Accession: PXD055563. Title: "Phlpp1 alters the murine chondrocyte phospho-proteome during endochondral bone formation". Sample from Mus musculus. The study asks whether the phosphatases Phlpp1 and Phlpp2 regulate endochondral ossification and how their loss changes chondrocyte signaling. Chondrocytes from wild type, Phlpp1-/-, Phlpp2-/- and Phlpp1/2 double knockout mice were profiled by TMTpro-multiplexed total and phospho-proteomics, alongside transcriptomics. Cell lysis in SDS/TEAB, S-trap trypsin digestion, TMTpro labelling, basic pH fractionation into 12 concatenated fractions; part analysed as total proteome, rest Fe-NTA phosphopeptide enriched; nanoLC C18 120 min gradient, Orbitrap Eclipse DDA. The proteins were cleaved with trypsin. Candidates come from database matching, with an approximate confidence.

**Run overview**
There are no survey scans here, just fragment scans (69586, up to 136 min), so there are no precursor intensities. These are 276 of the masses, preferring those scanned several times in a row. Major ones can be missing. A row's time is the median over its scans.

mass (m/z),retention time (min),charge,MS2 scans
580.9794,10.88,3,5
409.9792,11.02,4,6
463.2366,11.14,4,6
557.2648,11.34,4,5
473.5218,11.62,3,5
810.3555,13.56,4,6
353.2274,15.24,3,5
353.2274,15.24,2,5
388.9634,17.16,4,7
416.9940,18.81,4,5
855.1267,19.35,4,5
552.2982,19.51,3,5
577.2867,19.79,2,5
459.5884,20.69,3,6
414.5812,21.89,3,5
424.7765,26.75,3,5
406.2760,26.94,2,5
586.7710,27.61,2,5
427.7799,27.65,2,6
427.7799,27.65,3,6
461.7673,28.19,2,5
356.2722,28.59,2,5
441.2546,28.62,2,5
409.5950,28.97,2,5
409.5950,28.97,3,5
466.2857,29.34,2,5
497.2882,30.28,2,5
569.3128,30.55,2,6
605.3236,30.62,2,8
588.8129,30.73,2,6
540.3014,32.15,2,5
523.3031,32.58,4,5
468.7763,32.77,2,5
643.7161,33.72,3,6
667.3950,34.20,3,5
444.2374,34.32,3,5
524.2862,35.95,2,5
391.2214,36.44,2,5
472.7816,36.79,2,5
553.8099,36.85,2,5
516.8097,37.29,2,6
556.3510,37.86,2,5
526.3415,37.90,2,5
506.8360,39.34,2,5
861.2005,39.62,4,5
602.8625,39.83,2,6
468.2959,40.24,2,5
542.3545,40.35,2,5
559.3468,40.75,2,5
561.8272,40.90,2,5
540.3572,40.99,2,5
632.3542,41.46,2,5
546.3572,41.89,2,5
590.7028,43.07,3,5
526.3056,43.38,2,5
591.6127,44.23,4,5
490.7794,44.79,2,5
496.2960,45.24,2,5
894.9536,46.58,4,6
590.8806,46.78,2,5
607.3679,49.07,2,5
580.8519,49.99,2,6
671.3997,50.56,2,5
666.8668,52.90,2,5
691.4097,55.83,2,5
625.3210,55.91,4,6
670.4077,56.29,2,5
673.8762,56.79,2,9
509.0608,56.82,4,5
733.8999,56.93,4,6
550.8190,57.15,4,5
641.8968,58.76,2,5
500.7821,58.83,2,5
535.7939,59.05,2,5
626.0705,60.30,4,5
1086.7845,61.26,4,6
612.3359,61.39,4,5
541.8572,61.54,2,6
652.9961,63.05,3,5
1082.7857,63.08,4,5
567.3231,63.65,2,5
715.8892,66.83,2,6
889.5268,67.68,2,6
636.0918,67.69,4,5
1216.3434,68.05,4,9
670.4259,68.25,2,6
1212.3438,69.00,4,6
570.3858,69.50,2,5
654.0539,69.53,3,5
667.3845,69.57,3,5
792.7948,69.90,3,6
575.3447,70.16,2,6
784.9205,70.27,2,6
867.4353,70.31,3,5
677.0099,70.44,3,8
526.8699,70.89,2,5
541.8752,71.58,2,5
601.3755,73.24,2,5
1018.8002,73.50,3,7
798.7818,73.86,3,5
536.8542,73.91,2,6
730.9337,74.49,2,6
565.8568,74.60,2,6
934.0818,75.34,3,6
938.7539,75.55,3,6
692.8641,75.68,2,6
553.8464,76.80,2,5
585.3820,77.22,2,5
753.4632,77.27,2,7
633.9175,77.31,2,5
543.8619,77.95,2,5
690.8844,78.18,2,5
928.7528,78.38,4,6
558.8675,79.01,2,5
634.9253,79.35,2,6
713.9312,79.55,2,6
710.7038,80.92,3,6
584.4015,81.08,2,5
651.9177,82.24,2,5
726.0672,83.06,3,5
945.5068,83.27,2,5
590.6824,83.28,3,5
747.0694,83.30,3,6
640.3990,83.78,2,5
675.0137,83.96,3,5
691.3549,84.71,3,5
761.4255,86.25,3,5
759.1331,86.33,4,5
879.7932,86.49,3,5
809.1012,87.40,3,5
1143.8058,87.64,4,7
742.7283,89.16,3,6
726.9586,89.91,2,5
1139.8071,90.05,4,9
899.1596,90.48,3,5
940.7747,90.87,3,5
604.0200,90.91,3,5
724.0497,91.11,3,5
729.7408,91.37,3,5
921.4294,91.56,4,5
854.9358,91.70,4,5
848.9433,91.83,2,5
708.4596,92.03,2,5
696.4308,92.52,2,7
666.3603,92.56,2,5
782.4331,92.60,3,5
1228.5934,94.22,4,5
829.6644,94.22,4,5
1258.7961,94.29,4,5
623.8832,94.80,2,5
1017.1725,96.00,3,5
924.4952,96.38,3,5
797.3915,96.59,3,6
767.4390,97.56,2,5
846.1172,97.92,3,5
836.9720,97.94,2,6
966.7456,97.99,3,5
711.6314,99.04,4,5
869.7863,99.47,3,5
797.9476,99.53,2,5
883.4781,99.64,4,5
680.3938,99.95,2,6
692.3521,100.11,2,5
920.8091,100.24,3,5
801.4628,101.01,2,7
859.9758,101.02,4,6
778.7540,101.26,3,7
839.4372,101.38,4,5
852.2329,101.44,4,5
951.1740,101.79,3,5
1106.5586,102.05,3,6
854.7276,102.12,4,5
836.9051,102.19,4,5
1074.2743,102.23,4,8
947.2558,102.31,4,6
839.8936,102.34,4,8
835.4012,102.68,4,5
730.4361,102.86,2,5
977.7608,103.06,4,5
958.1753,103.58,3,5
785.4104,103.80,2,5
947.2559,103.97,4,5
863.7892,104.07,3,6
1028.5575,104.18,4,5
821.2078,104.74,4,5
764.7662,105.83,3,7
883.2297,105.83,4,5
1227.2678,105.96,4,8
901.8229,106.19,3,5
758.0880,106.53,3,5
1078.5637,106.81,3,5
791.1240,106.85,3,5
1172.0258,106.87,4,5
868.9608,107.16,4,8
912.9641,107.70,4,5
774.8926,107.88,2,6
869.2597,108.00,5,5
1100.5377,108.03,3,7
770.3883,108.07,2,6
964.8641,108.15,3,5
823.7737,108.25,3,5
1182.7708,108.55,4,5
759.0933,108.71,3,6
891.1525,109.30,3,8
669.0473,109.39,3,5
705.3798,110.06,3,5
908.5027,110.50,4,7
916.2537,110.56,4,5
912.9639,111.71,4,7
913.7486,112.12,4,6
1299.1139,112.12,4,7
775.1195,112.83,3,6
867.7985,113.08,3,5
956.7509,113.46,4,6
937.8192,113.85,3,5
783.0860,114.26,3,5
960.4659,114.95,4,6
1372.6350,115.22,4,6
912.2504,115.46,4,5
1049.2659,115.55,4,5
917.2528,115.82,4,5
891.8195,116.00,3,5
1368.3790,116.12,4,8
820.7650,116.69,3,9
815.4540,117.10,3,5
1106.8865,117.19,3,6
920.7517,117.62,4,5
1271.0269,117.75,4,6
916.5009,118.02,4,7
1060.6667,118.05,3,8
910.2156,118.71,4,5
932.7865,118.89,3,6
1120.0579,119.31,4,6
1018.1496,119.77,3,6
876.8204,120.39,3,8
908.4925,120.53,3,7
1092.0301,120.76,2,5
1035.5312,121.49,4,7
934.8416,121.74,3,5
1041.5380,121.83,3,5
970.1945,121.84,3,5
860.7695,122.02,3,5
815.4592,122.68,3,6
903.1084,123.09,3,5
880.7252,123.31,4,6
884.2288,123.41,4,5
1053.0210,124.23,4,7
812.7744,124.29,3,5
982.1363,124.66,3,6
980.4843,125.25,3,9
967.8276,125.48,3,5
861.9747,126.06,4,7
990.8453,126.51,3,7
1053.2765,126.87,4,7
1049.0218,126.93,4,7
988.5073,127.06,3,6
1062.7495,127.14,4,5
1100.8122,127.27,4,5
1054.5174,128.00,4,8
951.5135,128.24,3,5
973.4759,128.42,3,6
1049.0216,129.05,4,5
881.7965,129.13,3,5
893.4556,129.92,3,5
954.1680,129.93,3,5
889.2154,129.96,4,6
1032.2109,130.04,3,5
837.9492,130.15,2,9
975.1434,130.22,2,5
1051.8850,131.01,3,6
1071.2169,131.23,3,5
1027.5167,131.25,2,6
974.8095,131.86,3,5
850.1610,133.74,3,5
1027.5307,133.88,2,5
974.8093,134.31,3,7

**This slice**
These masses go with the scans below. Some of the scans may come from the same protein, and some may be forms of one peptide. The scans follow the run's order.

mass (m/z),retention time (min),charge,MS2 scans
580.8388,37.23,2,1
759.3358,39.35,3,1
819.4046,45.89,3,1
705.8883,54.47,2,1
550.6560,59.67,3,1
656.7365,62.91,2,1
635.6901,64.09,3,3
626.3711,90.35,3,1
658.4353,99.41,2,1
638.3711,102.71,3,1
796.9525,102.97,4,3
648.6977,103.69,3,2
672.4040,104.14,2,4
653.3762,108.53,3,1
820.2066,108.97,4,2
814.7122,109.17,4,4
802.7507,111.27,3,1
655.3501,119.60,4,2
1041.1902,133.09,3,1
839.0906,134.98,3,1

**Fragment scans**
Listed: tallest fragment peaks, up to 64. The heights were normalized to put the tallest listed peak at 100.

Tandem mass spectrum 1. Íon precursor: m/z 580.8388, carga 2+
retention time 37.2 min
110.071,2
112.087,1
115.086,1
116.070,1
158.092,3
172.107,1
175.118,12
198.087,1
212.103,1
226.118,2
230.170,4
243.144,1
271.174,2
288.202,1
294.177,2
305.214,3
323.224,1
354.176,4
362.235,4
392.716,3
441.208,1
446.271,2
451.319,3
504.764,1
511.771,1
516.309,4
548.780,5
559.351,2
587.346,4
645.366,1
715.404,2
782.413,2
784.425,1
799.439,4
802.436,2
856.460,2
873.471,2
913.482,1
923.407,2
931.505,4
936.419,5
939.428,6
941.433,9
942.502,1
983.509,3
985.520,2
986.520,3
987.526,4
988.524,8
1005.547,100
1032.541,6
Ion assignments: 175.118 [y(1) +R] | 288.202 [y(2) +L] | 446.271 [y(4) +SA] | 645.366 [y(6) +AQ] | 799.439 [y(8) +PG] | 362.235 [b(1) +(tmtpro)-G] | 516.309 [b(3) +PG] | 587.346 [b(4) +A] | 715.404 [b(5) +Q] | 802.436 [b(6) +S] | 873.471 [b(7) +A] | 158.092 [y(1)-NH3] | 271.174 [y(2)-NH3] | 782.413 [y(8)-NH3] | 784.425 [b(6)-H2O] | 559.351 [a(4)] | 112.087 [imm R-NH3] | 305.214 [whole tag]
Call: (tmtpro)-GPGAQSALR
P(correct): 0.99
Close rivals: nothing close
Source protein: Small ribosomal subunit protein uS11 (Rps14, P62264)

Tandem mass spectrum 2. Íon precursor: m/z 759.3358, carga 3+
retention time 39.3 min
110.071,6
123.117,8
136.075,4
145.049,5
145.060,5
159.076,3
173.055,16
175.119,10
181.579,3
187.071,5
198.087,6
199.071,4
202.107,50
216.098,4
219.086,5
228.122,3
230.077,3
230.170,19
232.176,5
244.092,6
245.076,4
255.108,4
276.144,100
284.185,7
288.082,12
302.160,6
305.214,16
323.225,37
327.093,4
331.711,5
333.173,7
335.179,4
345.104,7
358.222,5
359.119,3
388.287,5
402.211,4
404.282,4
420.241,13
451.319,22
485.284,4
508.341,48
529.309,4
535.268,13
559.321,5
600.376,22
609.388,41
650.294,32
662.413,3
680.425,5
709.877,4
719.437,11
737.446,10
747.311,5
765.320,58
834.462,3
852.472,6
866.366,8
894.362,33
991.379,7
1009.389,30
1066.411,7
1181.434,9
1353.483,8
Ion assignments: 451.319 [y(1) +K(tmtpro)] | 508.341 [y(2) +G] | 609.388 [y(3) +T] | 680.425 [y(4) +A] | 737.446 [y(5) +G] | 852.472 [y(6) +D] | 420.241 [b(1) +(tmtpro)-D] | 535.268 [b(2) +D] | 650.294 [b(3) +D] | 765.320 [b(4) +D] | 894.362 [b(5) +E] | 1009.389 [b(6) +D] | 1066.411 [b(7) +G] | 1181.434 [b(8) +D] | 1353.483 [b(10) +GD] | 662.413 [y(4)-H2O] | 331.711 [y(4)-H2O++] | 719.437 [y(5)-H2O] | 834.462 [y(6)-H2O] | 747.311 [b(4)-H2O] | 991.379 [b(6)-H2O] | 866.366 [a(5)] | 145.060 [int. DG-CO] | 159.076 [int. TG] | 173.055 [int. DG] | 187.071 [int. DA] | 230.077 [int. GDG] | 244.092 [int. GDA] | 245.076 [int. DE] | 288.082 [int. DGD] | 345.104 [int. DGDG] | 359.119 [int. DGDA] | 305.214 [whole tag]
Call: (tmtpro)-DDDDEDGDGDADGATGK(tmtpro)
P(correct): 0.99
Close rivals: nothing close
Source protein: Methionine aminopeptidase 2 (Metap2, O08663)

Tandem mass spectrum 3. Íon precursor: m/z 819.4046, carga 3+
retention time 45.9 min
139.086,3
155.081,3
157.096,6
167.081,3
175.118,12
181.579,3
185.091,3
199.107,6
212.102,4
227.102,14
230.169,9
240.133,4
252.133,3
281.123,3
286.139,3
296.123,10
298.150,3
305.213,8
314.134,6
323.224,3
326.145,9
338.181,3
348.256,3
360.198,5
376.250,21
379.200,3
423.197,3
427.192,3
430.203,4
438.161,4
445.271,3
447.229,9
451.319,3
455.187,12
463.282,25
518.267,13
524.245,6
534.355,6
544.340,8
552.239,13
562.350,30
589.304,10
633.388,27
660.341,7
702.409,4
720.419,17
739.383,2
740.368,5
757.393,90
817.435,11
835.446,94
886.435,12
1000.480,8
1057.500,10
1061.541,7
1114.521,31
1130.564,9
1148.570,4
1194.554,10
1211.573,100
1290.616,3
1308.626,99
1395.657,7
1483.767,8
Ion assignments: 175.118 [y(1) +R] | 360.198 [y(3) +GQ] | 447.229 [y(4) +S] | 518.267 [y(5) +A] | 589.304 [y(6) +A] | 660.341 [y(7) +A] | 757.393 [y(8) +P] | 379.200 [y(8)++] | 886.435 [y(9) +E] | 1000.480 [y(10) +N] | 1057.500 [y(11) +G] | 1114.521 [y(12) +G] | 1211.573 [y(13) +P] | 1308.626 [y(14) +P] | 1395.657 [y(15) +S] | 376.250 [b(1) +(tmtpro)-A] | 463.282 [b(2) +S] | 562.350 [b(3) +V] | 633.388 [b(4) +A] | 720.419 [b(5) +S] | 835.446 [b(6) +D] | 1061.541 [b(8) +PE] | 1148.570 [b(9) +S] | 430.203 [y(4)-NH3] | 739.383 [y(8)-H2O] | 740.368 [y(8)-NH3] | 1194.554 [y(13)-NH3] | 1290.616 [y(14)-H2O] | 445.271 [b(2)-H2O] | 544.340 [b(3)-H2O] | 702.409 [b(5)-H2O] | 817.435 [b(6)-H2O] | 1130.564 [b(9)-H2O] | 348.256 [a(1)] | 534.355 [a(3)] | 155.081 [int. PG] | 157.096 [int. SP-CO] | 167.081 [int. SP-H2O] | 185.091 [int. SP] | 199.107 [int. PE-CO] | 212.102 [int. PGG] | 227.102 [int. PE] | 240.133 [int. PAA] | 252.133 [int. PPG] | 296.123 [int. PES-H2O] | 314.134 [int. PES] | 326.145 [int. PGGN] | 423.197 [int. PPGGN] | 455.187 [int. PGGNE] | 552.239 [int. PPGGNE] | 305.213 [whole tag]
Call: (tmtpro)-ASVASDPESPPGGNEPAAASGQR
P(correct): 0.99
Close rivals: nothing close
Source protein: mRNA cap guanine-N(7) methyltransferase (Rnmt, Q9D0L8)

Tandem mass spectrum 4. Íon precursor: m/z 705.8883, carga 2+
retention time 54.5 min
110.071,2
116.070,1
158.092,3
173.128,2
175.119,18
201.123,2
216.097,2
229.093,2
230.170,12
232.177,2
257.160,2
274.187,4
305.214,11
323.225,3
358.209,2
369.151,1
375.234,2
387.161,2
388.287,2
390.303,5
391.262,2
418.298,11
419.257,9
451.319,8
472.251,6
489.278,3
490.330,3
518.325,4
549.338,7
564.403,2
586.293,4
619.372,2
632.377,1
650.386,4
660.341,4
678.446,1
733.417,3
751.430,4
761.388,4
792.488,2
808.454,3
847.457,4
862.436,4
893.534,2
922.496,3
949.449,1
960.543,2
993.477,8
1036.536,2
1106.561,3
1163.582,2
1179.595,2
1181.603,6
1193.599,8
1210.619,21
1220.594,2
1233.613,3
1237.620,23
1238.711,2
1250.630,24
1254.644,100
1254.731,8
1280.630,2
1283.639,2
Ion assignments: 175.119 [y(1) +R] | 274.187 [y(2) +V] | 375.234 [y(3) +T] | 489.278 [y(4) +N] | 660.341 [y(6) +GN] | 761.388 [y(7) +T] | 862.436 [y(8) +T] | 993.477 [y(9) +M] | 418.298 [b(1) +(tmtpro)-L] | 549.338 [b(2) +M] | 650.386 [b(3) +T] | 751.430 [b(4) +T] | 808.454 [b(5) +G] | 922.496 [b(6) +N] | 1036.536 [b(7) +N] | 158.092 [y(1)-NH3] | 257.160 [y(2)-NH3] | 358.209 [y(3)-NH3] | 472.251 [y(4)-NH3] | 586.293 [y(5)-NH3] | 632.377 [b(3)-H2O] | 733.417 [b(4)-H2O] | 390.303 [a(1)] | 387.161 [int. TGNN] | 305.214 [whole tag]
Call: (tmtpro)-LMTTGNNTVR
P(correct): 0.99
Close rivals: nothing close
Source protein: Ubiquitin-conjugating enzyme E2 Z (Ube2z, Q3UE37)
Likely co-fragmented peptide: (tmtpro)-NVTNNLK(tmtpro)/2 at m/z 705.93, with 451.319 [y(1)] | 518.325 [b(2)] | 564.403 [y(2)] | 619.372 [b(3)] | 678.446 [y(3)] | 792.488 [y(4)] | 847.457 [b(5)] | 893.534 [y(5)] | 960.543 [b(6)]

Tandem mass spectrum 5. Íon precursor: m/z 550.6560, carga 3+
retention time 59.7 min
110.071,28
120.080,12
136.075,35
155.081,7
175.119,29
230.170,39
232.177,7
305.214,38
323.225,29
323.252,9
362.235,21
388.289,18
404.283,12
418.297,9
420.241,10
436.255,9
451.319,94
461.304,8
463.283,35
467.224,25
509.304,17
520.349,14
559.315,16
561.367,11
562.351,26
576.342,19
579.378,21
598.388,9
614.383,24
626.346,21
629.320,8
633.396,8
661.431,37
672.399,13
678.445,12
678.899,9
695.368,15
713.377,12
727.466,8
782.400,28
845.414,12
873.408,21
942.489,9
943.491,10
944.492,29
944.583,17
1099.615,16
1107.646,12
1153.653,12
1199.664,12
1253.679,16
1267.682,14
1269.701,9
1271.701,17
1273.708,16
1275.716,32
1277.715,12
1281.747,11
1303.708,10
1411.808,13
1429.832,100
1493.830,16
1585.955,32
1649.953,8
Ion assignments: 451.319 [y(1) +K(tmtpro)] | 614.383 [y(2) +Y] | 727.466 [y(3) +I] | 576.342 [b(2) +(tmtpro)-RD] | 559.315 [b(2)-NH3] | 672.399 [b(3)-NH3] | 661.431 [a(3)] | 1649.953 [parent] | 136.075 [imm Y] | 305.214 [whole tag]
Call: (tmtpro)-RDIM(ox)SIYK(tmtpro)
P(correct): 0.95
Close rivals: nothing close
Source protein: Ubiquitin-conjugating enzyme E2 Z (Ube2z, Q3UE37)

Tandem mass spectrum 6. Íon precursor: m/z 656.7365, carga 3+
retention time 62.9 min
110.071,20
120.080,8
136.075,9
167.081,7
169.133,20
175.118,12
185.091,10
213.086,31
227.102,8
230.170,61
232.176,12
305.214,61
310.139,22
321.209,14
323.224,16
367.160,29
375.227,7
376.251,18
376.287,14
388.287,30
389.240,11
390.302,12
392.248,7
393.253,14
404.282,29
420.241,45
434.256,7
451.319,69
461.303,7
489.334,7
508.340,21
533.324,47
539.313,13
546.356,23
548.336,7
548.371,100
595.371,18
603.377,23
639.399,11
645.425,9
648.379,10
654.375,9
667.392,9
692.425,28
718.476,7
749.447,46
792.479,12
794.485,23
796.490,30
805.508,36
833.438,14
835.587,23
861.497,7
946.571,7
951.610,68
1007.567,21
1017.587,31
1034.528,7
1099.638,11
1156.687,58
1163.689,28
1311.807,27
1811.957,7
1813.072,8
Ion assignments: 451.319 [y(1) +K(tmtpro)] | 548.371 [y(2) +P] | 718.476 [y(4) +GL] | 805.508 [y(5) +S] | 1017.587 [y(7) +PN(deam)] | 404.282 [b(1) +(tmtpro)-V] | 951.610 [b(3) +K(tmtpro)D] | 1163.689 [b(5) +PN(deam)] | 654.375 [b(7)++ +SG] | 376.287 [a(1)] | 305.214 [whole tag]
Call: (tmtpro)-VK(tmtpro)DPN(deam)SGLPK(tmtpro)
P(correct): 0.98
Close rivals: nothing close
Source protein: Drebrin-like protein (Dbnl, Q62418)

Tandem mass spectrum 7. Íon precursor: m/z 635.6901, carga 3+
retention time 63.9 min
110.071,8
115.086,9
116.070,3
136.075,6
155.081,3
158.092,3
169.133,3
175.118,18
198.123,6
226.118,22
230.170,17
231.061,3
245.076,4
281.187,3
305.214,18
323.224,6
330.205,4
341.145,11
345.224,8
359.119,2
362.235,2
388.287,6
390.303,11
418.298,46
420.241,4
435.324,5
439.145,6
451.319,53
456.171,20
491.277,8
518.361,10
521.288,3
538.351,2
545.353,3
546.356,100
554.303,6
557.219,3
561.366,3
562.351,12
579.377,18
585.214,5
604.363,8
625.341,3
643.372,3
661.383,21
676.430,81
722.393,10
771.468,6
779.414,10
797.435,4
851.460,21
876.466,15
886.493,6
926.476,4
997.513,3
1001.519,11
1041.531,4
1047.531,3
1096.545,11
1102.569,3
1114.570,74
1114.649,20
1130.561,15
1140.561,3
Ion assignments: 451.319 [y(1) +K(tmtpro)] | 579.377 [y(2) +Q] | 676.430 [y(3) +P] | 418.298 [b(1) +(tmtpro)-L] | 546.356 [b(2) +Q] | 771.468 [b(4) +PQ] | 886.493 [b(5) +D] | 1001.519 [b(6) +D] | 1130.561 [b(7) +E] | 561.366 [y(2)-H2O] | 562.351 [y(2)-NH3] | 330.205 [y(3)-NH3++] | 390.303 [a(1)] | 518.361 [a(2)] | 1102.569 [a(7)] | 198.123 [int. QP-CO] | 226.118 [int. QP] | 231.061 [int. DD] | 245.076 [int. DE] | 341.145 [int. PQD] | 359.119 [int. QDD] | 456.171 [int. PQDD] | 585.214 [int. PQDDE] | 305.214 [whole tag]
Call: (tmtpro)-LQPQDDEVPQK(tmtpro)
P(correct): 0.99
Close rivals: nothing close
Source protein: mRNA cap guanine-N(7) methyltransferase (Rnmt, Q9D0L8)
Likely co-fragmented peptide: (tmtpro)-GELGPVGNPGPAGPAGPR/3 at m/z 635.35, with 175.118 [y(1)] | 491.277 [b(2)] | 554.303 [y(6)] | 604.363 [b(3)] | 625.341 [y(7)] | 661.383 [b(4)] | 722.393 [y(8)] | 779.414 [y(9)] | 876.466 [y(10)] | 1047.531 [y(12)]

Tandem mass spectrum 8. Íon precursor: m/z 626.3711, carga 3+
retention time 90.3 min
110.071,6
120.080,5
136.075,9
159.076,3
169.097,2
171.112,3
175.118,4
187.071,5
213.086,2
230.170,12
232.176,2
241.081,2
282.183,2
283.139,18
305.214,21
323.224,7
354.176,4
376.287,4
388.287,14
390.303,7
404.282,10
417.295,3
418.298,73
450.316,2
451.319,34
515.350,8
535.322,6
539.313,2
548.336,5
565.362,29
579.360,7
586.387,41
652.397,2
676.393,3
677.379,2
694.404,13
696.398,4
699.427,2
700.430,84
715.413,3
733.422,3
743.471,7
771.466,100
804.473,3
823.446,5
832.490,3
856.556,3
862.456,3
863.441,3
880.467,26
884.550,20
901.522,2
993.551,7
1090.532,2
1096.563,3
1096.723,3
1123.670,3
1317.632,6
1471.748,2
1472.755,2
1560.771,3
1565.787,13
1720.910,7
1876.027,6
Ion assignments: 451.319 [y(1) +K(tmtpro)] | 565.362 [y(2) +N] | 694.404 [y(3) +E] | 823.446 [y(4) +E] | 880.467 [y(5) +G] | 993.551 [y(6) +L] | 418.298 [b(1) +(tmtpro)-L] | 515.350 [b(2) +P] | 586.387 [b(3) +A] | 700.430 [b(4) +N] | 771.466 [b(5) +A] | 884.550 [b(6) +L] | 548.336 [y(2)-NH3] | 676.393 [y(3)-H2O] | 677.379 [y(3)-NH3] | 862.456 [y(5)-H2O] | 863.441 [y(5)-NH3] | 390.303 [a(1)] | 743.471 [a(5)] | 856.556 [a(6)] | 159.076 [int. GE-CO] | 169.097 [int. PA] | 171.112 [int. LG] | 187.071 [int. GE] | 283.139 [int. PAN] | 354.176 [int. PANA] | 305.214 [whole tag]
Call: (tmtpro)-LPANALLGEENK(tmtpro)
P(correct): 0.99
Close rivals: nothing close
Source protein: Long-chain specific acyl-CoA dehydrogenase, mitochondrial (Acadl, P51174)

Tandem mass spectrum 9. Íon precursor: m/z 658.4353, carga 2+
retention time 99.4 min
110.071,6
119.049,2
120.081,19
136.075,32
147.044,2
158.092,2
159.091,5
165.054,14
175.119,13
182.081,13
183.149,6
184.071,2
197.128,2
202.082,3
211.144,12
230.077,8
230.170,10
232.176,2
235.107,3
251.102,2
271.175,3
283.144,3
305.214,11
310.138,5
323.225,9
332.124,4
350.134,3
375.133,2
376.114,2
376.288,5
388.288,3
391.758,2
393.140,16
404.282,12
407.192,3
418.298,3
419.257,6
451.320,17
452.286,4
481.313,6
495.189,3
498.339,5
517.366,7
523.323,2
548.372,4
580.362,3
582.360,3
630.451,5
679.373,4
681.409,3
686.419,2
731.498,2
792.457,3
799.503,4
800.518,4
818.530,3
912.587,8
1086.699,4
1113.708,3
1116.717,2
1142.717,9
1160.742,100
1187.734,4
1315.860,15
Ion assignments: 175.119 [y(1) +R] | 498.339 [y(4) +PLI] | 686.419 [y(6) +TS] | 799.503 [y(7) +L] | 912.587 [y(8) +I] | 404.282 [b(1) +(tmtpro)-V] | 517.366 [b(2) +I] | 630.451 [b(3) +L] | 731.498 [b(4) +T] | 818.530 [b(5) +S] | 158.092 [y(1)-NH3] | 271.175 [y(2)-NH3] | 481.313 [y(4)-NH3] | 800.518 [b(5)-H2O] | 376.288 [a(1)] | 1315.860 [parent] | 305.214 [whole tag]
Call: (tmtpro)-VILTSPLIR
P(correct): 0.99
Close rivals: nothing close
Source protein: Spermatid perinuclear RNA-binding protein (Strbp, Q91WM1)

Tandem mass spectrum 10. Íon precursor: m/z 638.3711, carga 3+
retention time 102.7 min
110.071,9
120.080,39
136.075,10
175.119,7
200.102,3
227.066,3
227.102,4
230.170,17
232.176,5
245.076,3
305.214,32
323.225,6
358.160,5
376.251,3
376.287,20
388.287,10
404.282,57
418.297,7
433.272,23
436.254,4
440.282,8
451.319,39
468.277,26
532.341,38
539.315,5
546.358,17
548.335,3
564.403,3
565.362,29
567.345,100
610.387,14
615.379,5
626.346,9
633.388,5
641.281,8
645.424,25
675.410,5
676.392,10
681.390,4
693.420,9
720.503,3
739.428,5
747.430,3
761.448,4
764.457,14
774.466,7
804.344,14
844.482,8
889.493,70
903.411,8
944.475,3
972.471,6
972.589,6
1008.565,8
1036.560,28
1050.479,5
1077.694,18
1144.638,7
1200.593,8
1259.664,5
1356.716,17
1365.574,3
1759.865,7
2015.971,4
Ion assignments: 451.319 [y(1) +K(tmtpro)] | 565.362 [y(2) +N] | 693.420 [y(3) +Q] | 764.457 [y(4) +A] | 433.272 [b(1) +(tmtpro)-Q] | 532.341 [b(2) +V] | 645.424 [b(3) +I] | 774.466 [b(4) +E] | 889.493 [b(5) +D] | 1036.560 [b(6) +F] | 548.335 [y(2)-NH3] | 675.410 [y(3)-H2O] | 676.392 [y(3)-NH3] | 747.430 [y(4)-NH3] | 1008.565 [a(6)] | 358.160 [int. IED] | 120.080 [imm F] | 305.214 [whole tag]
Call: (tmtpro)-QVIEDFIAQNK(tmtpro)
P(correct): 0.99
Close rivals: nothing close
Source protein: DnaJ homolog subfamily C member 16 (Dnajc16, Q80TN4)

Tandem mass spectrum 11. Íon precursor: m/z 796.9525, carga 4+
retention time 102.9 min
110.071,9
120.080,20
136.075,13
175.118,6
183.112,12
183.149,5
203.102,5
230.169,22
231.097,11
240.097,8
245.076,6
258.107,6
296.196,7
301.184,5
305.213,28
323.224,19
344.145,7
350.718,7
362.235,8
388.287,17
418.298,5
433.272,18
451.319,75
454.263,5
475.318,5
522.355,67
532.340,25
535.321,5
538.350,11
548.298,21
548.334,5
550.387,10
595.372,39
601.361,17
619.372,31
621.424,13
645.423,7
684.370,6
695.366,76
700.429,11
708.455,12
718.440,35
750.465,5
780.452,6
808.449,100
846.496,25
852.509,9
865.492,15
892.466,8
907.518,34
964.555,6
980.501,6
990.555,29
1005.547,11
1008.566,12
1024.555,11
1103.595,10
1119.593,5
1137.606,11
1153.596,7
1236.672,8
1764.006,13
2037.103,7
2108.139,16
Ion assignments: 451.319 [y(1) +K(tmtpro)] | 522.355 [y(2) +A] | 621.424 [y(3) +V] | 750.465 [y(4) +E] | 865.492 [y(5) +D] | 964.555 [y(6) +V] | 362.235 [b(1) +(tmtpro)-G] | 433.272 [b(2) +A] | 532.340 [b(3) +V] | 619.372 [b(4) +S] | 718.440 [b(5) +V] | 846.496 [b(6) +Q] | 1103.595 [b(8) +QE] | 1764.006 [b(11) +LDK(tmtpro)] | 2037.103 [b(14) +ESG] | 2108.139 [b(15) +A] | 601.361 [b(4)-H2O] | 700.429 [b(5)-H2O] | 240.097 [int. QE-H2O] | 245.076 [int. DE] | 258.107 [int. QE] | 344.145 [int. VDE] | 548.334 [int. DK(tmtpro)] | 305.213 [whole tag]
Call: (tmtpro)-GAVSVQQELDK(tmtpro)ESGALVDEVAK(tmtpro)
P(correct): 0.99
Close rivals: nothing close
Source protein: a variant or close relative of Methionine aminopeptidase 2 (Metap2, O08663)

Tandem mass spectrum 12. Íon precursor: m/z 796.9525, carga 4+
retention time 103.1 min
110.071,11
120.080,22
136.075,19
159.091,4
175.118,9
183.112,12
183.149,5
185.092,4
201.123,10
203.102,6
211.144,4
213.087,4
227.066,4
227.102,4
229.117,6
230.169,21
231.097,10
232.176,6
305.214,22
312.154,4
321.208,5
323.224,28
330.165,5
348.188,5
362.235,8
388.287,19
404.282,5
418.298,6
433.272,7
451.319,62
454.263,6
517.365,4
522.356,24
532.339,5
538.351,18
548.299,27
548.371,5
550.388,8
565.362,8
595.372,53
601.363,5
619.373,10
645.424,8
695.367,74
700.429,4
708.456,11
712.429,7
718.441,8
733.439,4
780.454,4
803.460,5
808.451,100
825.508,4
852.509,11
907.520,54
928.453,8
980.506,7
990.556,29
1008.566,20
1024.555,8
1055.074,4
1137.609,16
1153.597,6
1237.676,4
The same precursor as scan 11 and at about the same time. Shared peaks include scan 11's b(1), b(2), b(3), b(4), b(5), y(1) and y(2).
Ion assignments: 451.319 [y(1) +K(tmtpro)] | 522.356 [y(2) +A] | 362.235 [b(1) +(tmtpro)-G] | 433.272 [b(2) +A] | 532.339 [b(3) +V] | 619.373 [b(4) +S] | 718.441 [b(5) +V] | 990.556 [b(13)++] | 733.439 [y(4)-NH3] | 601.363 [b(4)-H2O] | 700.429 [b(5)-H2O] | 305.214 [whole tag]
Call: (tmtpro)-GAVSVQQELDK(tmtpro)ESGALVDEVAK(tmtpro)
P(correct): 0.90
Close rivals: nothing close
Source protein: a variant or close relative of Methionine aminopeptidase 2 (Metap2, O08663)

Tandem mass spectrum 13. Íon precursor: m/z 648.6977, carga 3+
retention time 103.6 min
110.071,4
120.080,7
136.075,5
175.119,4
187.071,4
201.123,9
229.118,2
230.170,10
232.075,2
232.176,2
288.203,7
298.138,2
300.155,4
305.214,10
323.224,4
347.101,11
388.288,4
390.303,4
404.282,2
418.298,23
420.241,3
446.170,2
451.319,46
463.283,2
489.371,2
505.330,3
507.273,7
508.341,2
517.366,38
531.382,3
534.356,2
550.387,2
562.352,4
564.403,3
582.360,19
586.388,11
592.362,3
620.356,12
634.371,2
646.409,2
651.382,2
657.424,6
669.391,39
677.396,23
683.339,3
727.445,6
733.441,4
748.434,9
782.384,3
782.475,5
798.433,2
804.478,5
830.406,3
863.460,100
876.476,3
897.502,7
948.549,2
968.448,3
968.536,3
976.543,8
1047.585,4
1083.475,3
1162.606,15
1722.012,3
Ion assignments: 451.319 [y(1) +K(tmtpro)] | 582.360 [y(2) +M] | 669.391 [y(3) +S] | 782.475 [y(4) +I] | 897.502 [y(5) +D] | 968.536 [y(6) +A] | 418.298 [b(1) +(tmtpro)-L] | 517.366 [b(2) +V] | 677.396 [b(3) +C(cam)] | 748.434 [b(4) +A] | 863.460 [b(5) +D] | 976.543 [b(6) +I] | 1047.585 [b(7) +A] | 1162.606 [b(8) +D] | 651.382 [y(3)-H2O] | 390.303 [a(1)] | 489.371 [a(2)] | 948.549 [a(6)] | 187.071 [int. AD] | 201.123 [int. IS] | 229.118 [int. DI] | 232.075 [int. C(cam)A] | 300.155 [int. ADI] | 347.101 [int. C(cam)AD] | 446.170 [int. VC(cam)AD] | 305.214 [whole tag]
Call: (tmtpro)-LVC(cam)ADIADISMK(tmtpro)
P(correct): 0.99
Close rivals: nothing close
Source protein: mRNA cap guanine-N(7) methyltransferase (Rnmt, Q9D0L8)

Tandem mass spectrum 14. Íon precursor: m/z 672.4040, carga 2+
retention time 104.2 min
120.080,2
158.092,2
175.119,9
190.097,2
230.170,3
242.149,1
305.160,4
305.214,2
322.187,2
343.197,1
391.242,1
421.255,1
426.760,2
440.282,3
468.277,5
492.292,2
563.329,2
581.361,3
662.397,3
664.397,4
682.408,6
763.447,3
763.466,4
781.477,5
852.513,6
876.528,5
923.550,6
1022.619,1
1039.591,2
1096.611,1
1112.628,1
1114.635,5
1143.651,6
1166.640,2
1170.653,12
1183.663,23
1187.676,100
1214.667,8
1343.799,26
Ion assignments: 175.119 [y(1) +R] | 322.187 [y(2) +F] | 421.255 [y(3) +V] | 492.292 [y(4) +A] | 563.329 [y(5) +A] | 662.397 [y(6) +V] | 763.447 [y(7) +T] | 876.528 [y(8) +L] | 468.277 [b(1) +(tmtpro)-Y] | 581.361 [b(2) +L] | 682.408 [b(3) +T] | 781.477 [b(4) +V] | 852.513 [b(5) +A] | 923.550 [b(6) +A] | 1022.619 [b(7) +V] | 158.092 [y(1)-NH3] | 305.160 [y(2)-NH3] | 664.397 [b(3)-H2O] | 763.466 [b(4)-H2O] | 440.282 [a(1)] | 1343.799 [parent] | 242.149 [int. VAA] | 343.197 [int. TVAA] | 120.080 [imm F] | 305.214 [whole tag]
Call: (tmtpro)-YLTVAAVFR
P(correct): 0.99
Close rivals: nothing close
Source protein: Tubulin beta-5 chain (Tubb5, P99024) (or a close relative)

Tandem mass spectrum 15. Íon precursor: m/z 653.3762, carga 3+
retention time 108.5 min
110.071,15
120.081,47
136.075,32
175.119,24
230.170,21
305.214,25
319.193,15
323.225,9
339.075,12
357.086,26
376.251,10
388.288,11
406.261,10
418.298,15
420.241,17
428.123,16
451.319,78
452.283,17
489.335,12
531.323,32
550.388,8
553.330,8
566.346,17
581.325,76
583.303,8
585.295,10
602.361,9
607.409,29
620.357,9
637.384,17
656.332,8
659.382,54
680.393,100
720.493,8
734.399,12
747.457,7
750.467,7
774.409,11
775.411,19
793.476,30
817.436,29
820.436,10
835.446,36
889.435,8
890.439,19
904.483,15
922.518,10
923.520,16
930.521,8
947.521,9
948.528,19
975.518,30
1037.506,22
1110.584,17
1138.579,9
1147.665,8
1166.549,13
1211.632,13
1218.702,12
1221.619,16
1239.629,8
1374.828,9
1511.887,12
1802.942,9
Ion assignments: 451.319 [y(1) +K(tmtpro)] | 566.346 [y(2) +D] | 637.384 [y(3) +A] | 319.193 [y(3)++] | 750.467 [y(4) +L] | 420.241 [b(1) +(tmtpro)-D] | 620.357 [b(3) +IS] | 734.399 [b(4) +N] | 835.446 [b(5) +T] | 948.528 [b(6) +L] | 553.330 [y(7)-H2O++] | 817.436 [b(5)-H2O] | 930.521 [b(6)-H2O] | 305.214 [whole tag]
Call: (tmtpro)-DISNTLIM(ox)LADK(tmtpro)
P(correct): 0.99
Close rivals: nothing close
Source protein: Metastasis-associated protein MTA3 (Mta3, Q924K8)

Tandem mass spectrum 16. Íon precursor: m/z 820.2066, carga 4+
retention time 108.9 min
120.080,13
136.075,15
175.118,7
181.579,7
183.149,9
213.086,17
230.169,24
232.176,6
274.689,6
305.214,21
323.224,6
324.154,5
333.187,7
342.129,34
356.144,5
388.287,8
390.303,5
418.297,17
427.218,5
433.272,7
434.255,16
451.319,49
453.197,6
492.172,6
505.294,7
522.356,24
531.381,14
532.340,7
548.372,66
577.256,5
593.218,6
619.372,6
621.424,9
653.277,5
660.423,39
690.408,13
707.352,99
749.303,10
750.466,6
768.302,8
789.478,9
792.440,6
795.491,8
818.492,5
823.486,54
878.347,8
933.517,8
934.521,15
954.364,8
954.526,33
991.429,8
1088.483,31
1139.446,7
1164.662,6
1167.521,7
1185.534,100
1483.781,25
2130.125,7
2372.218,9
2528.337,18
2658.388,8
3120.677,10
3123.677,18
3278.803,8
Ion assignments: 451.319 [y(1) +K(tmtpro)] | 522.356 [y(2) +A] | 621.424 [y(3) +V] | 750.466 [y(4) +E] | 433.272 [b(2) +(tmtpro)-GA] | 532.340 [b(3) +V] | 619.372 [b(4) +S] | 690.408 [b(5) +A] | 789.478 [b(6) +V] | 2130.125 [b(15)] | 2528.337 [b(19)] | 305.214 [whole tag]
Call: (tmtpro)-GAVSAVQQELDK(tmtpro)ESGALVDEVAK(tmtpro) with a sodium ion in place of a proton (+21.982 Da) (unlocalised)
P(correct): 0.40
Close rivals: nothing close
Source protein: Methionine aminopeptidase 2 (Metap2, O08663), if the peptide is right

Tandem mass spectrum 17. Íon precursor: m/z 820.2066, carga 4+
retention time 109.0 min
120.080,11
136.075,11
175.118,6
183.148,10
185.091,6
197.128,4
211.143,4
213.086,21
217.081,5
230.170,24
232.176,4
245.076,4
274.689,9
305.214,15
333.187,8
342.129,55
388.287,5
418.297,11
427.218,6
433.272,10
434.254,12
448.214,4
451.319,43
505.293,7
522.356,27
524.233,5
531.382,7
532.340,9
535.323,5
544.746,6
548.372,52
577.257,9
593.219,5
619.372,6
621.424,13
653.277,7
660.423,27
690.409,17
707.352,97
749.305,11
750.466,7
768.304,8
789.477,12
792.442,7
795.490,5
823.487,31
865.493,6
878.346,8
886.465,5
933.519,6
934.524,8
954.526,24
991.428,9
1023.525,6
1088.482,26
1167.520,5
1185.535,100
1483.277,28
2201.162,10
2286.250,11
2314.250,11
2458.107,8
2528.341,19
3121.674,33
Ion assignments: 451.319 [y(1) +K(tmtpro)] | 522.356 [y(2) +A] | 621.424 [y(3) +V] | 750.466 [y(4) +E] | 865.493 [y(5) +D] | 433.272 [b(2) +(tmtpro)-GA] | 532.340 [b(3) +V] | 619.372 [b(4) +S] | 690.409 [b(5) +A] | 789.477 [b(6) +V] | 2201.162 [b(16)] | 2314.250 [b(17) +L] | 2528.341 [b(19) +VD] | 2286.250 [a(17)] | 305.214 [whole tag]
Call: (tmtpro)-GAVSAVQQELDK(tmtpro)ESGALVDEVAK(tmtpro) and a sodium ion in place of a proton (+21.982 Da), position not fixed by the fragments
P(correct): 0.90
Close rivals: nothing close
Source protein: Methionine aminopeptidase 2 (Metap2, O08663)

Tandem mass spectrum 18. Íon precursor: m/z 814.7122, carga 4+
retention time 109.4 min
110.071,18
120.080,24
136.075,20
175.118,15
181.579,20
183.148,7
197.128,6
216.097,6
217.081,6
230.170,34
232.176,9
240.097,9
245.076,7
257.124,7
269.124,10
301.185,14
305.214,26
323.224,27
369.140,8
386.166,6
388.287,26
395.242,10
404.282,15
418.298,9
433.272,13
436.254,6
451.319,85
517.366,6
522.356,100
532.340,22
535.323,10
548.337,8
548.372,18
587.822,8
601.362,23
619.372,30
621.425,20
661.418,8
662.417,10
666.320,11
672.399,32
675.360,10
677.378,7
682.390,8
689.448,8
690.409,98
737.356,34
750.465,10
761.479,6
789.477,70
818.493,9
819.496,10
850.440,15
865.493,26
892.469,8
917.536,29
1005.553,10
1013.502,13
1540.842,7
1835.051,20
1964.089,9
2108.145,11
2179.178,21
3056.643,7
Compared with scan 17, the neutral mass is about 21.98 Da lighter. The peaks in common include scan 17's b(4), b(5), b(6), y(1), y(2), y(3), y(4) and y(5). Shifted by that mass: that scan's b(16) to 2179.178.
Ion assignments: 451.319 [y(1) +K(tmtpro)] | 522.356 [y(2) +A] | 621.425 [y(3) +V] | 750.465 [y(4) +E] | 865.493 [y(5) +D] | 433.272 [b(2) +(tmtpro)-GA] | 532.340 [b(3) +V] | 619.372 [b(4) +S] | 690.409 [b(5) +A] | 789.477 [b(6) +V] | 917.536 [b(7) +Q] | 1835.051 [b(12)] | 1964.089 [b(13) +E] | 2108.145 [b(15) +SG] | 2179.178 [b(16) +A] | 601.362 [b(4)-H2O] | 672.399 [b(5)-H2O] | 662.417 [a(5)] | 761.479 [a(6)] | 216.097 [int. SGA] | 217.081 [int. ES] | 245.076 [int. DE] | 257.124 [int. QQ] | 386.166 [int. QQE] | 548.337 [int. DK(tmtpro)] | 661.418 [int. LDK(tmtpro)] | 677.378 [int. DK(tmtpro)E] | 305.214 [whole tag]
Call: (tmtpro)-GAVSAVQQELDK(tmtpro)ESGALVDEVAK(tmtpro)
P(correct): 0.99
Close rivals: nothing close
Source protein: Methionine aminopeptidase 2 (Metap2, O08663)

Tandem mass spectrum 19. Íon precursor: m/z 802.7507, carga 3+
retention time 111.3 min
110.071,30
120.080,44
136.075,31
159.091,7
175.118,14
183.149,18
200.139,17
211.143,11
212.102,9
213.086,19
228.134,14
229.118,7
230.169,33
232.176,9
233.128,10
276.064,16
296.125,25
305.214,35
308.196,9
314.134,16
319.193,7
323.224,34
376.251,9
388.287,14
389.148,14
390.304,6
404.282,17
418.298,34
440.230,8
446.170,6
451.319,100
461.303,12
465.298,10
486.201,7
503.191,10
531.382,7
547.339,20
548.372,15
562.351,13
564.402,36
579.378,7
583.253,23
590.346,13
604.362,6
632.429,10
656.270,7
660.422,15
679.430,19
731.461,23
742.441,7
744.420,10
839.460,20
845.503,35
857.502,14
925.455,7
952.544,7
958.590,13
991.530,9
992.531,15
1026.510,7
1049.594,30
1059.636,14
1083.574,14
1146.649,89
Ion assignments: 451.319 [y(1) +K(tmtpro)] | 564.402 [y(2) +I] | 679.430 [y(3) +D] | 839.460 [y(4) +C(cam)] | 952.544 [y(5) +L] | 1049.594 [y(6) +P] | 1146.649 [y(7) +P] | 228.134 [b(2) +NL] | 503.191 [b(4) +C(cam)D] | 656.270 [b(6)-NH3] | 200.139 [a(2)] | 308.196 [int. PPL] | 389.148 [int. LC(cam)D] | 446.170 [int. C(cam)DLG] | 486.201 [int. PLC(cam)D] | 583.253 [int. PPLC(cam)D] | 136.075 [imm Y] | 305.214 [whole tag]
Call: NLC(cam)DLGIVDPYPPLC(cam)DIK(tmtpro)
P(correct): 0.99
Close rivals: nothing close
Source protein: Methionine aminopeptidase 2 (Metap2, O08663)

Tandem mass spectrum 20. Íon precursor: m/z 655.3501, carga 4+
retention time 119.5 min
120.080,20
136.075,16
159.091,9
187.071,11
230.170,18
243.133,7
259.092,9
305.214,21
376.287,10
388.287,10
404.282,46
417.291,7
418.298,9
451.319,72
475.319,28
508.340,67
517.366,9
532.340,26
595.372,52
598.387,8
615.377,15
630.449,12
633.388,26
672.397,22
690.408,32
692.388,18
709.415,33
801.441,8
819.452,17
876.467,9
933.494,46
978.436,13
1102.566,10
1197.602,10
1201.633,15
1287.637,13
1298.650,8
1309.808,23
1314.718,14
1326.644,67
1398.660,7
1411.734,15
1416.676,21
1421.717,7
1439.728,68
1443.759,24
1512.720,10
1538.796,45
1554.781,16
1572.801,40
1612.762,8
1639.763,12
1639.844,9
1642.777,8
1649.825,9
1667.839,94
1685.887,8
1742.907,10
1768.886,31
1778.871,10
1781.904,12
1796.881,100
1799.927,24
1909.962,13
Ion assignments: 451.319 [y(1) +K(tmtpro)] | 508.340 [y(2) +G] | 595.372 [y(3) +S] | 709.415 [y(4) +N] | 1572.801 [y(11)] | 1685.887 [y(12) +L] | 1742.907 [y(13) +G] | 1799.927 [y(14) +G] | 404.282 [b(1) +(tmtpro)-V] | 475.319 [b(2) +A] | 532.340 [b(3) +G] | 633.388 [b(4) +T] | 690.408 [b(5) +G] | 819.452 [b(6) +E] | 876.467 [b(7) +G] | 933.494 [b(8) +G] | 1197.602 [b(10) +LE(na)] | 1326.644 [b(11) +E] | 1439.728 [b(12) +L] | 1538.796 [b(13) +V] | 1667.839 [b(14) +E] | 1796.881 [b(15) +E] | 1909.962 [b(16) +L] | 692.388 [y(4)-NH3] | 1554.781 [y(11)-H2O] | 1781.904 [y(14)-H2O] | 615.377 [b(4)-H2O] | 672.397 [b(5)-H2O] | 801.441 [b(6)-H2O] | 1421.717 [b(12)-H2O] | 1649.825 [b(14)-H2O] | 1778.871 [b(15)-H2O] | 376.287 [a(1)] | 1298.650 [a(11)] | 1411.734 [a(12)] | 1639.844 [a(14)] | 1768.886 [a(15)] | 187.071 [int. GE] | 243.133 [int. EL] | 259.092 [int. EE] | 305.214 [whole tag]
Call: (tmtpro)-VAGTGEGGLEELVEELNSGK(tmtpro) with a sodium ion in place of a proton (+21.982 Da) (unlocalised)
P(correct): 0.90
Close rivals: nothing close
Source protein: Drebrin-like protein (Dbnl, Q62418)

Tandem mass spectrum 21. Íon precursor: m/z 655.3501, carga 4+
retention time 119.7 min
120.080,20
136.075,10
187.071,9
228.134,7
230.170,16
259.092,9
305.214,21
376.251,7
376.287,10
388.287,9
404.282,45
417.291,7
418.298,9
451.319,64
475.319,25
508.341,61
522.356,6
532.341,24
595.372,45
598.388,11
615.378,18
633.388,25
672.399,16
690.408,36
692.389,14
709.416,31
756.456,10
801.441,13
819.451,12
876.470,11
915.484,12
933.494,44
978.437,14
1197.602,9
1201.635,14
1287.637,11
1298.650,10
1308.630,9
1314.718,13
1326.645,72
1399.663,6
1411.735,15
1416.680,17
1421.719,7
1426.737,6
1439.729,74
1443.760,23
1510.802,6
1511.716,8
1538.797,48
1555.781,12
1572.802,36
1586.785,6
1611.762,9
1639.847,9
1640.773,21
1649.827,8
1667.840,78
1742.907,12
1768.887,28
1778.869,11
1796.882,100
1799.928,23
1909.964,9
The same precursor as scan 20 and at about the same time. Shared peaks include scan 20's b(16), y(1), y(2), y(3), y(4), y(11), y(13) and y(14).
Ion assignments: 451.319 [y(1) +K(tmtpro)] | 508.341 [y(2) +G] | 595.372 [y(3) +S] | 709.416 [y(4) +N] | 1572.802 [y(11)] | 1742.907 [y(13) +GL] | 1799.928 [y(14) +G] | 404.282 [b(1) +(tmtpro)-V] | 475.319 [b(2) +A] | 532.341 [b(3) +G] | 633.388 [b(4) +T] | 690.408 [b(5) +G] | 819.451 [b(6) +E] | 876.470 [b(7) +G] | 933.494 [b(8) +G] | 1197.602 [b(10) +LE(na)] | 1326.645 [b(11) +E] | 1439.729 [b(12) +L] | 1538.797 [b(13) +V] | 1667.840 [b(14) +E] | 1796.882 [b(15) +E] | 1909.964 [b(16) +L] | 692.389 [y(4)-NH3] | 1555.781 [y(11)-NH3] | 615.378 [b(4)-H2O] | 672.399 [b(5)-H2O] | 801.441 [b(6)-H2O] | 915.484 [b(8)-H2O] | 1308.630 [b(11)-H2O] | 1421.719 [b(12)-H2O] | 1649.827 [b(14)-H2O] | 1778.869 [b(15)-H2O] | 376.287 [a(1)] | 1298.650 [a(11)] | 1411.735 [a(12)] | 1510.802 [a(13)] | 1639.847 [a(14)] | 1768.887 [a(15)] | 187.071 [int. GE] | 228.134 [int. LN] | 259.092 [int. EE] | 305.214 [whole tag]
Call: (tmtpro)-VAGTGEGGLEELVEELNSGK(tmtpro) with a sodium ion in place of a proton (+21.982 Da) (unlocalised)
P(correct): 0.90
Close rivals: nothing close
Source protein: Drebrin-like protein (Dbnl, Q62418)

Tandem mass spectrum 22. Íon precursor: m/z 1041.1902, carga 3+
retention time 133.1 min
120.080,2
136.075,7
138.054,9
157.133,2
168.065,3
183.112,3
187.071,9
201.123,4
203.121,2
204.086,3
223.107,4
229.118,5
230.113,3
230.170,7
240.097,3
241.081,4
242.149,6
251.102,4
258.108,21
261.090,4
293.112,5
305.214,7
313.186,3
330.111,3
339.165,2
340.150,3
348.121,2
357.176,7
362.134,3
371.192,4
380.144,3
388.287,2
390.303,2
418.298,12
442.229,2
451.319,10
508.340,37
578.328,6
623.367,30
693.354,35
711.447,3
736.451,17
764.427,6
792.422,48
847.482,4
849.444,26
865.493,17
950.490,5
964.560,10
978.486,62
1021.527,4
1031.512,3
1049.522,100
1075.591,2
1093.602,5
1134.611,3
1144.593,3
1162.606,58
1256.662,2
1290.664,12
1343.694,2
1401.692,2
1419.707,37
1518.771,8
Ion assignments: 451.319 [y(1) +K(tmtpro)] | 508.340 [y(2) +G] | 623.367 [y(3) +D] | 736.451 [y(4) +I] | 865.493 [y(5) +E] | 964.560 [y(6) +V] | 1093.602 [y(7) +E] | 1256.662 [y(8) +Y] | 1343.694 [y(9) +S] | 418.298 [b(1) +(tmtpro)-L] | 578.328 [b(2) +C(cam)] | 693.354 [b(3) +D] | 792.422 [b(4) +V] | 849.444 [b(5) +G] | 978.486 [b(6) +E] | 1049.522 [b(7) +A] | 1162.606 [b(8) +I] | 1290.664 [b(9) +Q] | 1419.707 [b(10) +E] | 1518.771 [b(11) +V] | 847.482 [y(5)-H2O] | 1075.591 [y(7)-H2O] | 1031.512 [b(7)-H2O] | 1144.593 [b(8)-H2O] | 1401.692 [b(10)-H2O] | 390.303 [a(1)] | 764.427 [a(4)] | 950.490 [a(6)] | 1021.527 [a(7)] | 1134.611 [a(8)] | 187.071 [int. GE] | 201.123 [int. EV-CO] | 223.107 [int. SY-CO] | 229.118 [int. EV] | 230.113 [int. QE-CO] | 240.097 [int. QE-H2O] | 242.149 [int. IQ] | 251.102 [int. SY] | 258.108 [int. QE] | 261.090 [int. ME] | 293.112 [int. YE] | 313.186 [int. AIQ] | 330.111 [int. MES-H2O] | 339.165 [int. QEV-H2O] | 348.121 [int. MES] | 357.176 [int. QEV] | 362.134 [int. ESY-H2O] | 371.192 [int. IQE] | 380.144 [int. ESY] | 442.229 [int. EAIQ] | 136.075 [imm Y] | 305.214 [whole tag]
Call: (tmtpro)-LC(cam)DVGEAIQEVMESYEVEIDGK(tmtpro)
P(correct): 0.99
Close rivals: nothing close
Source protein: Methionine aminopeptidase 2 (Metap2, O08663)

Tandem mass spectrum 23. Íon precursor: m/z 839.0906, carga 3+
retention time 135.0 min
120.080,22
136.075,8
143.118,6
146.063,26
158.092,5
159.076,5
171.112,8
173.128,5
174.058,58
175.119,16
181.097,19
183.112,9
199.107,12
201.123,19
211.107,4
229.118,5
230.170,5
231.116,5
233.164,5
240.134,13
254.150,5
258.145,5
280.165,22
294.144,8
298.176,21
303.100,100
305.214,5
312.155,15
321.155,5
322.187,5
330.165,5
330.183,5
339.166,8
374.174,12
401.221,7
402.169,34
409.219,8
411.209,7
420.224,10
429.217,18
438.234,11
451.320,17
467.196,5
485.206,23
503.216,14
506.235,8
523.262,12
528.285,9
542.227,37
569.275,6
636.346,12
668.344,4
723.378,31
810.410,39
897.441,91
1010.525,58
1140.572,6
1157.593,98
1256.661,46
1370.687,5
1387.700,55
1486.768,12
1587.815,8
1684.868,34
Ion assignments: 175.119 [y(1) +R] | 322.187 [y(2) +F] | 409.219 [y(3) +S] | 523.262 [y(4) +N] | 636.346 [y(5) +L] | 723.378 [y(6) +S] | 810.410 [y(7) +S] | 897.441 [y(8) +S] | 1010.525 [y(9) +I] | 1157.593 [y(10) +F] | 1256.661 [y(11) +V] | 1387.700 [y(12) +M] | 1486.768 [y(13) +V] | 1587.815 [y(14) +T] | 1684.868 [y(15) +P] | 174.058 [b(1) +(ac)-M] | 303.100 [b(2) +E] | 402.169 [b(3) +V] | 503.216 [b(4) +T] | 158.092 [y(1)-NH3] | 506.235 [y(4)-NH3] | 1140.572 [y(10)-NH3] | 1370.687 [y(12)-NH3] | 485.206 [b(4)-H2O] | 542.227 [b(5)-H2O] | 146.063 [a(1)] | 374.174 [a(3)] | 143.118 [int. GI-CO] | 159.076 [int. TG] | 171.112 [int. GI] | 173.128 [int. VT-CO] | 181.097 [int. PT-H2O] | 183.112 [int. VT-H2O] | 199.107 [int. PT] | 201.123 [int. VT] | 211.107 [int. EV-H2O] | 229.118 [int. EV] | 231.116 [int. VM] | 240.134 [int. VTG-H2O] | 258.145 [int. VTG] | 280.165 [int. PTV-H2O] | 298.176 [int. PTV] | 312.155 [int. EVT-H2O] | 330.165 [int. EVT] | 330.183 [int. VMV] | 429.217 [int. PTVM] | 528.285 [int. PTVMV] | 120.080 [imm F]
Call: (ac)-MEVTGISAPTVMVFISSSLNSFR
P(correct): 0.99
Close rivals: nothing close
Source protein: Tubulin-folding cofactor B (Tbcb, Q9D1E6)

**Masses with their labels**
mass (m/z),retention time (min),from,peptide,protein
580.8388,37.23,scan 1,(tmtpro)-GPGAQSALR,Rps14
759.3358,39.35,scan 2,(tmtpro)-DDDDEDGDGDADGATGK(tmtpro),Metap2
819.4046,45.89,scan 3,(tmtpro)-ASVASDPESPPGGNEPAAASGQR,Rnmt
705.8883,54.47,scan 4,(tmtpro)-LMTTGNNTVR,Ube2z
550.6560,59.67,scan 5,(tmtpro)-RDIM(ox)SIYK(tmtpro),Ube2z
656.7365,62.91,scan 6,(tmtpro)-VK(tmtpro)DPN(deam)SGLPK(tmtpro),Dbnl
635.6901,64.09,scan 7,(tmtpro)-LQPQDDEVPQK(tmtpro),Rnmt
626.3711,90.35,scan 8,(tmtpro)-LPANALLGEENK(tmtpro),Acadl
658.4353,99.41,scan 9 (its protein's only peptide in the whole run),(tmtpro)-VILTSPLIR,Strbp (rests on one peptide)
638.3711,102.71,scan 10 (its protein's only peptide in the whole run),(tmtpro)-QVIEDFIAQNK(tmtpro),Dnajc16 (rests on one peptide)
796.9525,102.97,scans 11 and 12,(tmtpro)-GAVSVQQELDK(tmtpro)ESGALVDEVAK(tmtpro),a variant or close relative of Metap2
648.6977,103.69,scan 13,(tmtpro)-LVC(cam)ADIADISMK(tmtpro),Rnmt
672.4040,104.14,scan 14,(tmtpro)-YLTVAAVFR,Tubb5 (or a close relative)
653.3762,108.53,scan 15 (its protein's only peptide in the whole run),(tmtpro)-DISNTLIM(ox)LADK(tmtpro),Mta3 (rests on one peptide)
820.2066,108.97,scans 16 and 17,"(tmtpro)-GAVSAVQQELDK(tmtpro)ESGALVDEVAK(tmtpro), carrying a sodium ion in place of a proton (+21.982 Da) at an undetermined site",Metap2
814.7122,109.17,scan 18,(tmtpro)-GAVSAVQQELDK(tmtpro)ESGALVDEVAK(tmtpro),Metap2
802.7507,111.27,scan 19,NLC(cam)DLGIVDPYPPLC(cam)DIK(tmtpro),Metap2
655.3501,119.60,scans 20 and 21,"(tmtpro)-VAGTGEGGLEELVEELNSGK(tmtpro), carrying a sodium ion in place of a proton (+21.982 Da) at an undetermined site",Dbnl
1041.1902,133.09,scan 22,(tmtpro)-LC(cam)DVGEAIQEVMESYEVEIDGK(tmtpro),Metap2
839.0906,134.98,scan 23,(ac)-MEVTGISAPTVMVFISSSLNSFR,Tbcb

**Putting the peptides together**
- Scans 2, 11, 12, 17, 18, 19 and 22: 5 peptides of Methionine aminopeptidase 2 (Metap2, O08663) or of its close relatives. Scan 16 may belong here too.
- Scans 3, 7 and 13: 3 peptides of mRNA cap guanine-N(7) methyltransferase (Rnmt, Q9D0L8). These scans cover residues 7-29, 116-126 and 212-223 of its 465 residues.
- Scans 4 and 5: 2 peptides of Ubiquitin-conjugating enzyme E2 Z (Ube2z, Q3UE37). These scans cover residues 108-115 and 169-178 of its 356 residues.
- Scans 6, 20 and 21: 2 peptides of Drebrin-like protein (Dbnl, Q62418). These scans cover residues 42-61 and 69-78 of its 436 residues.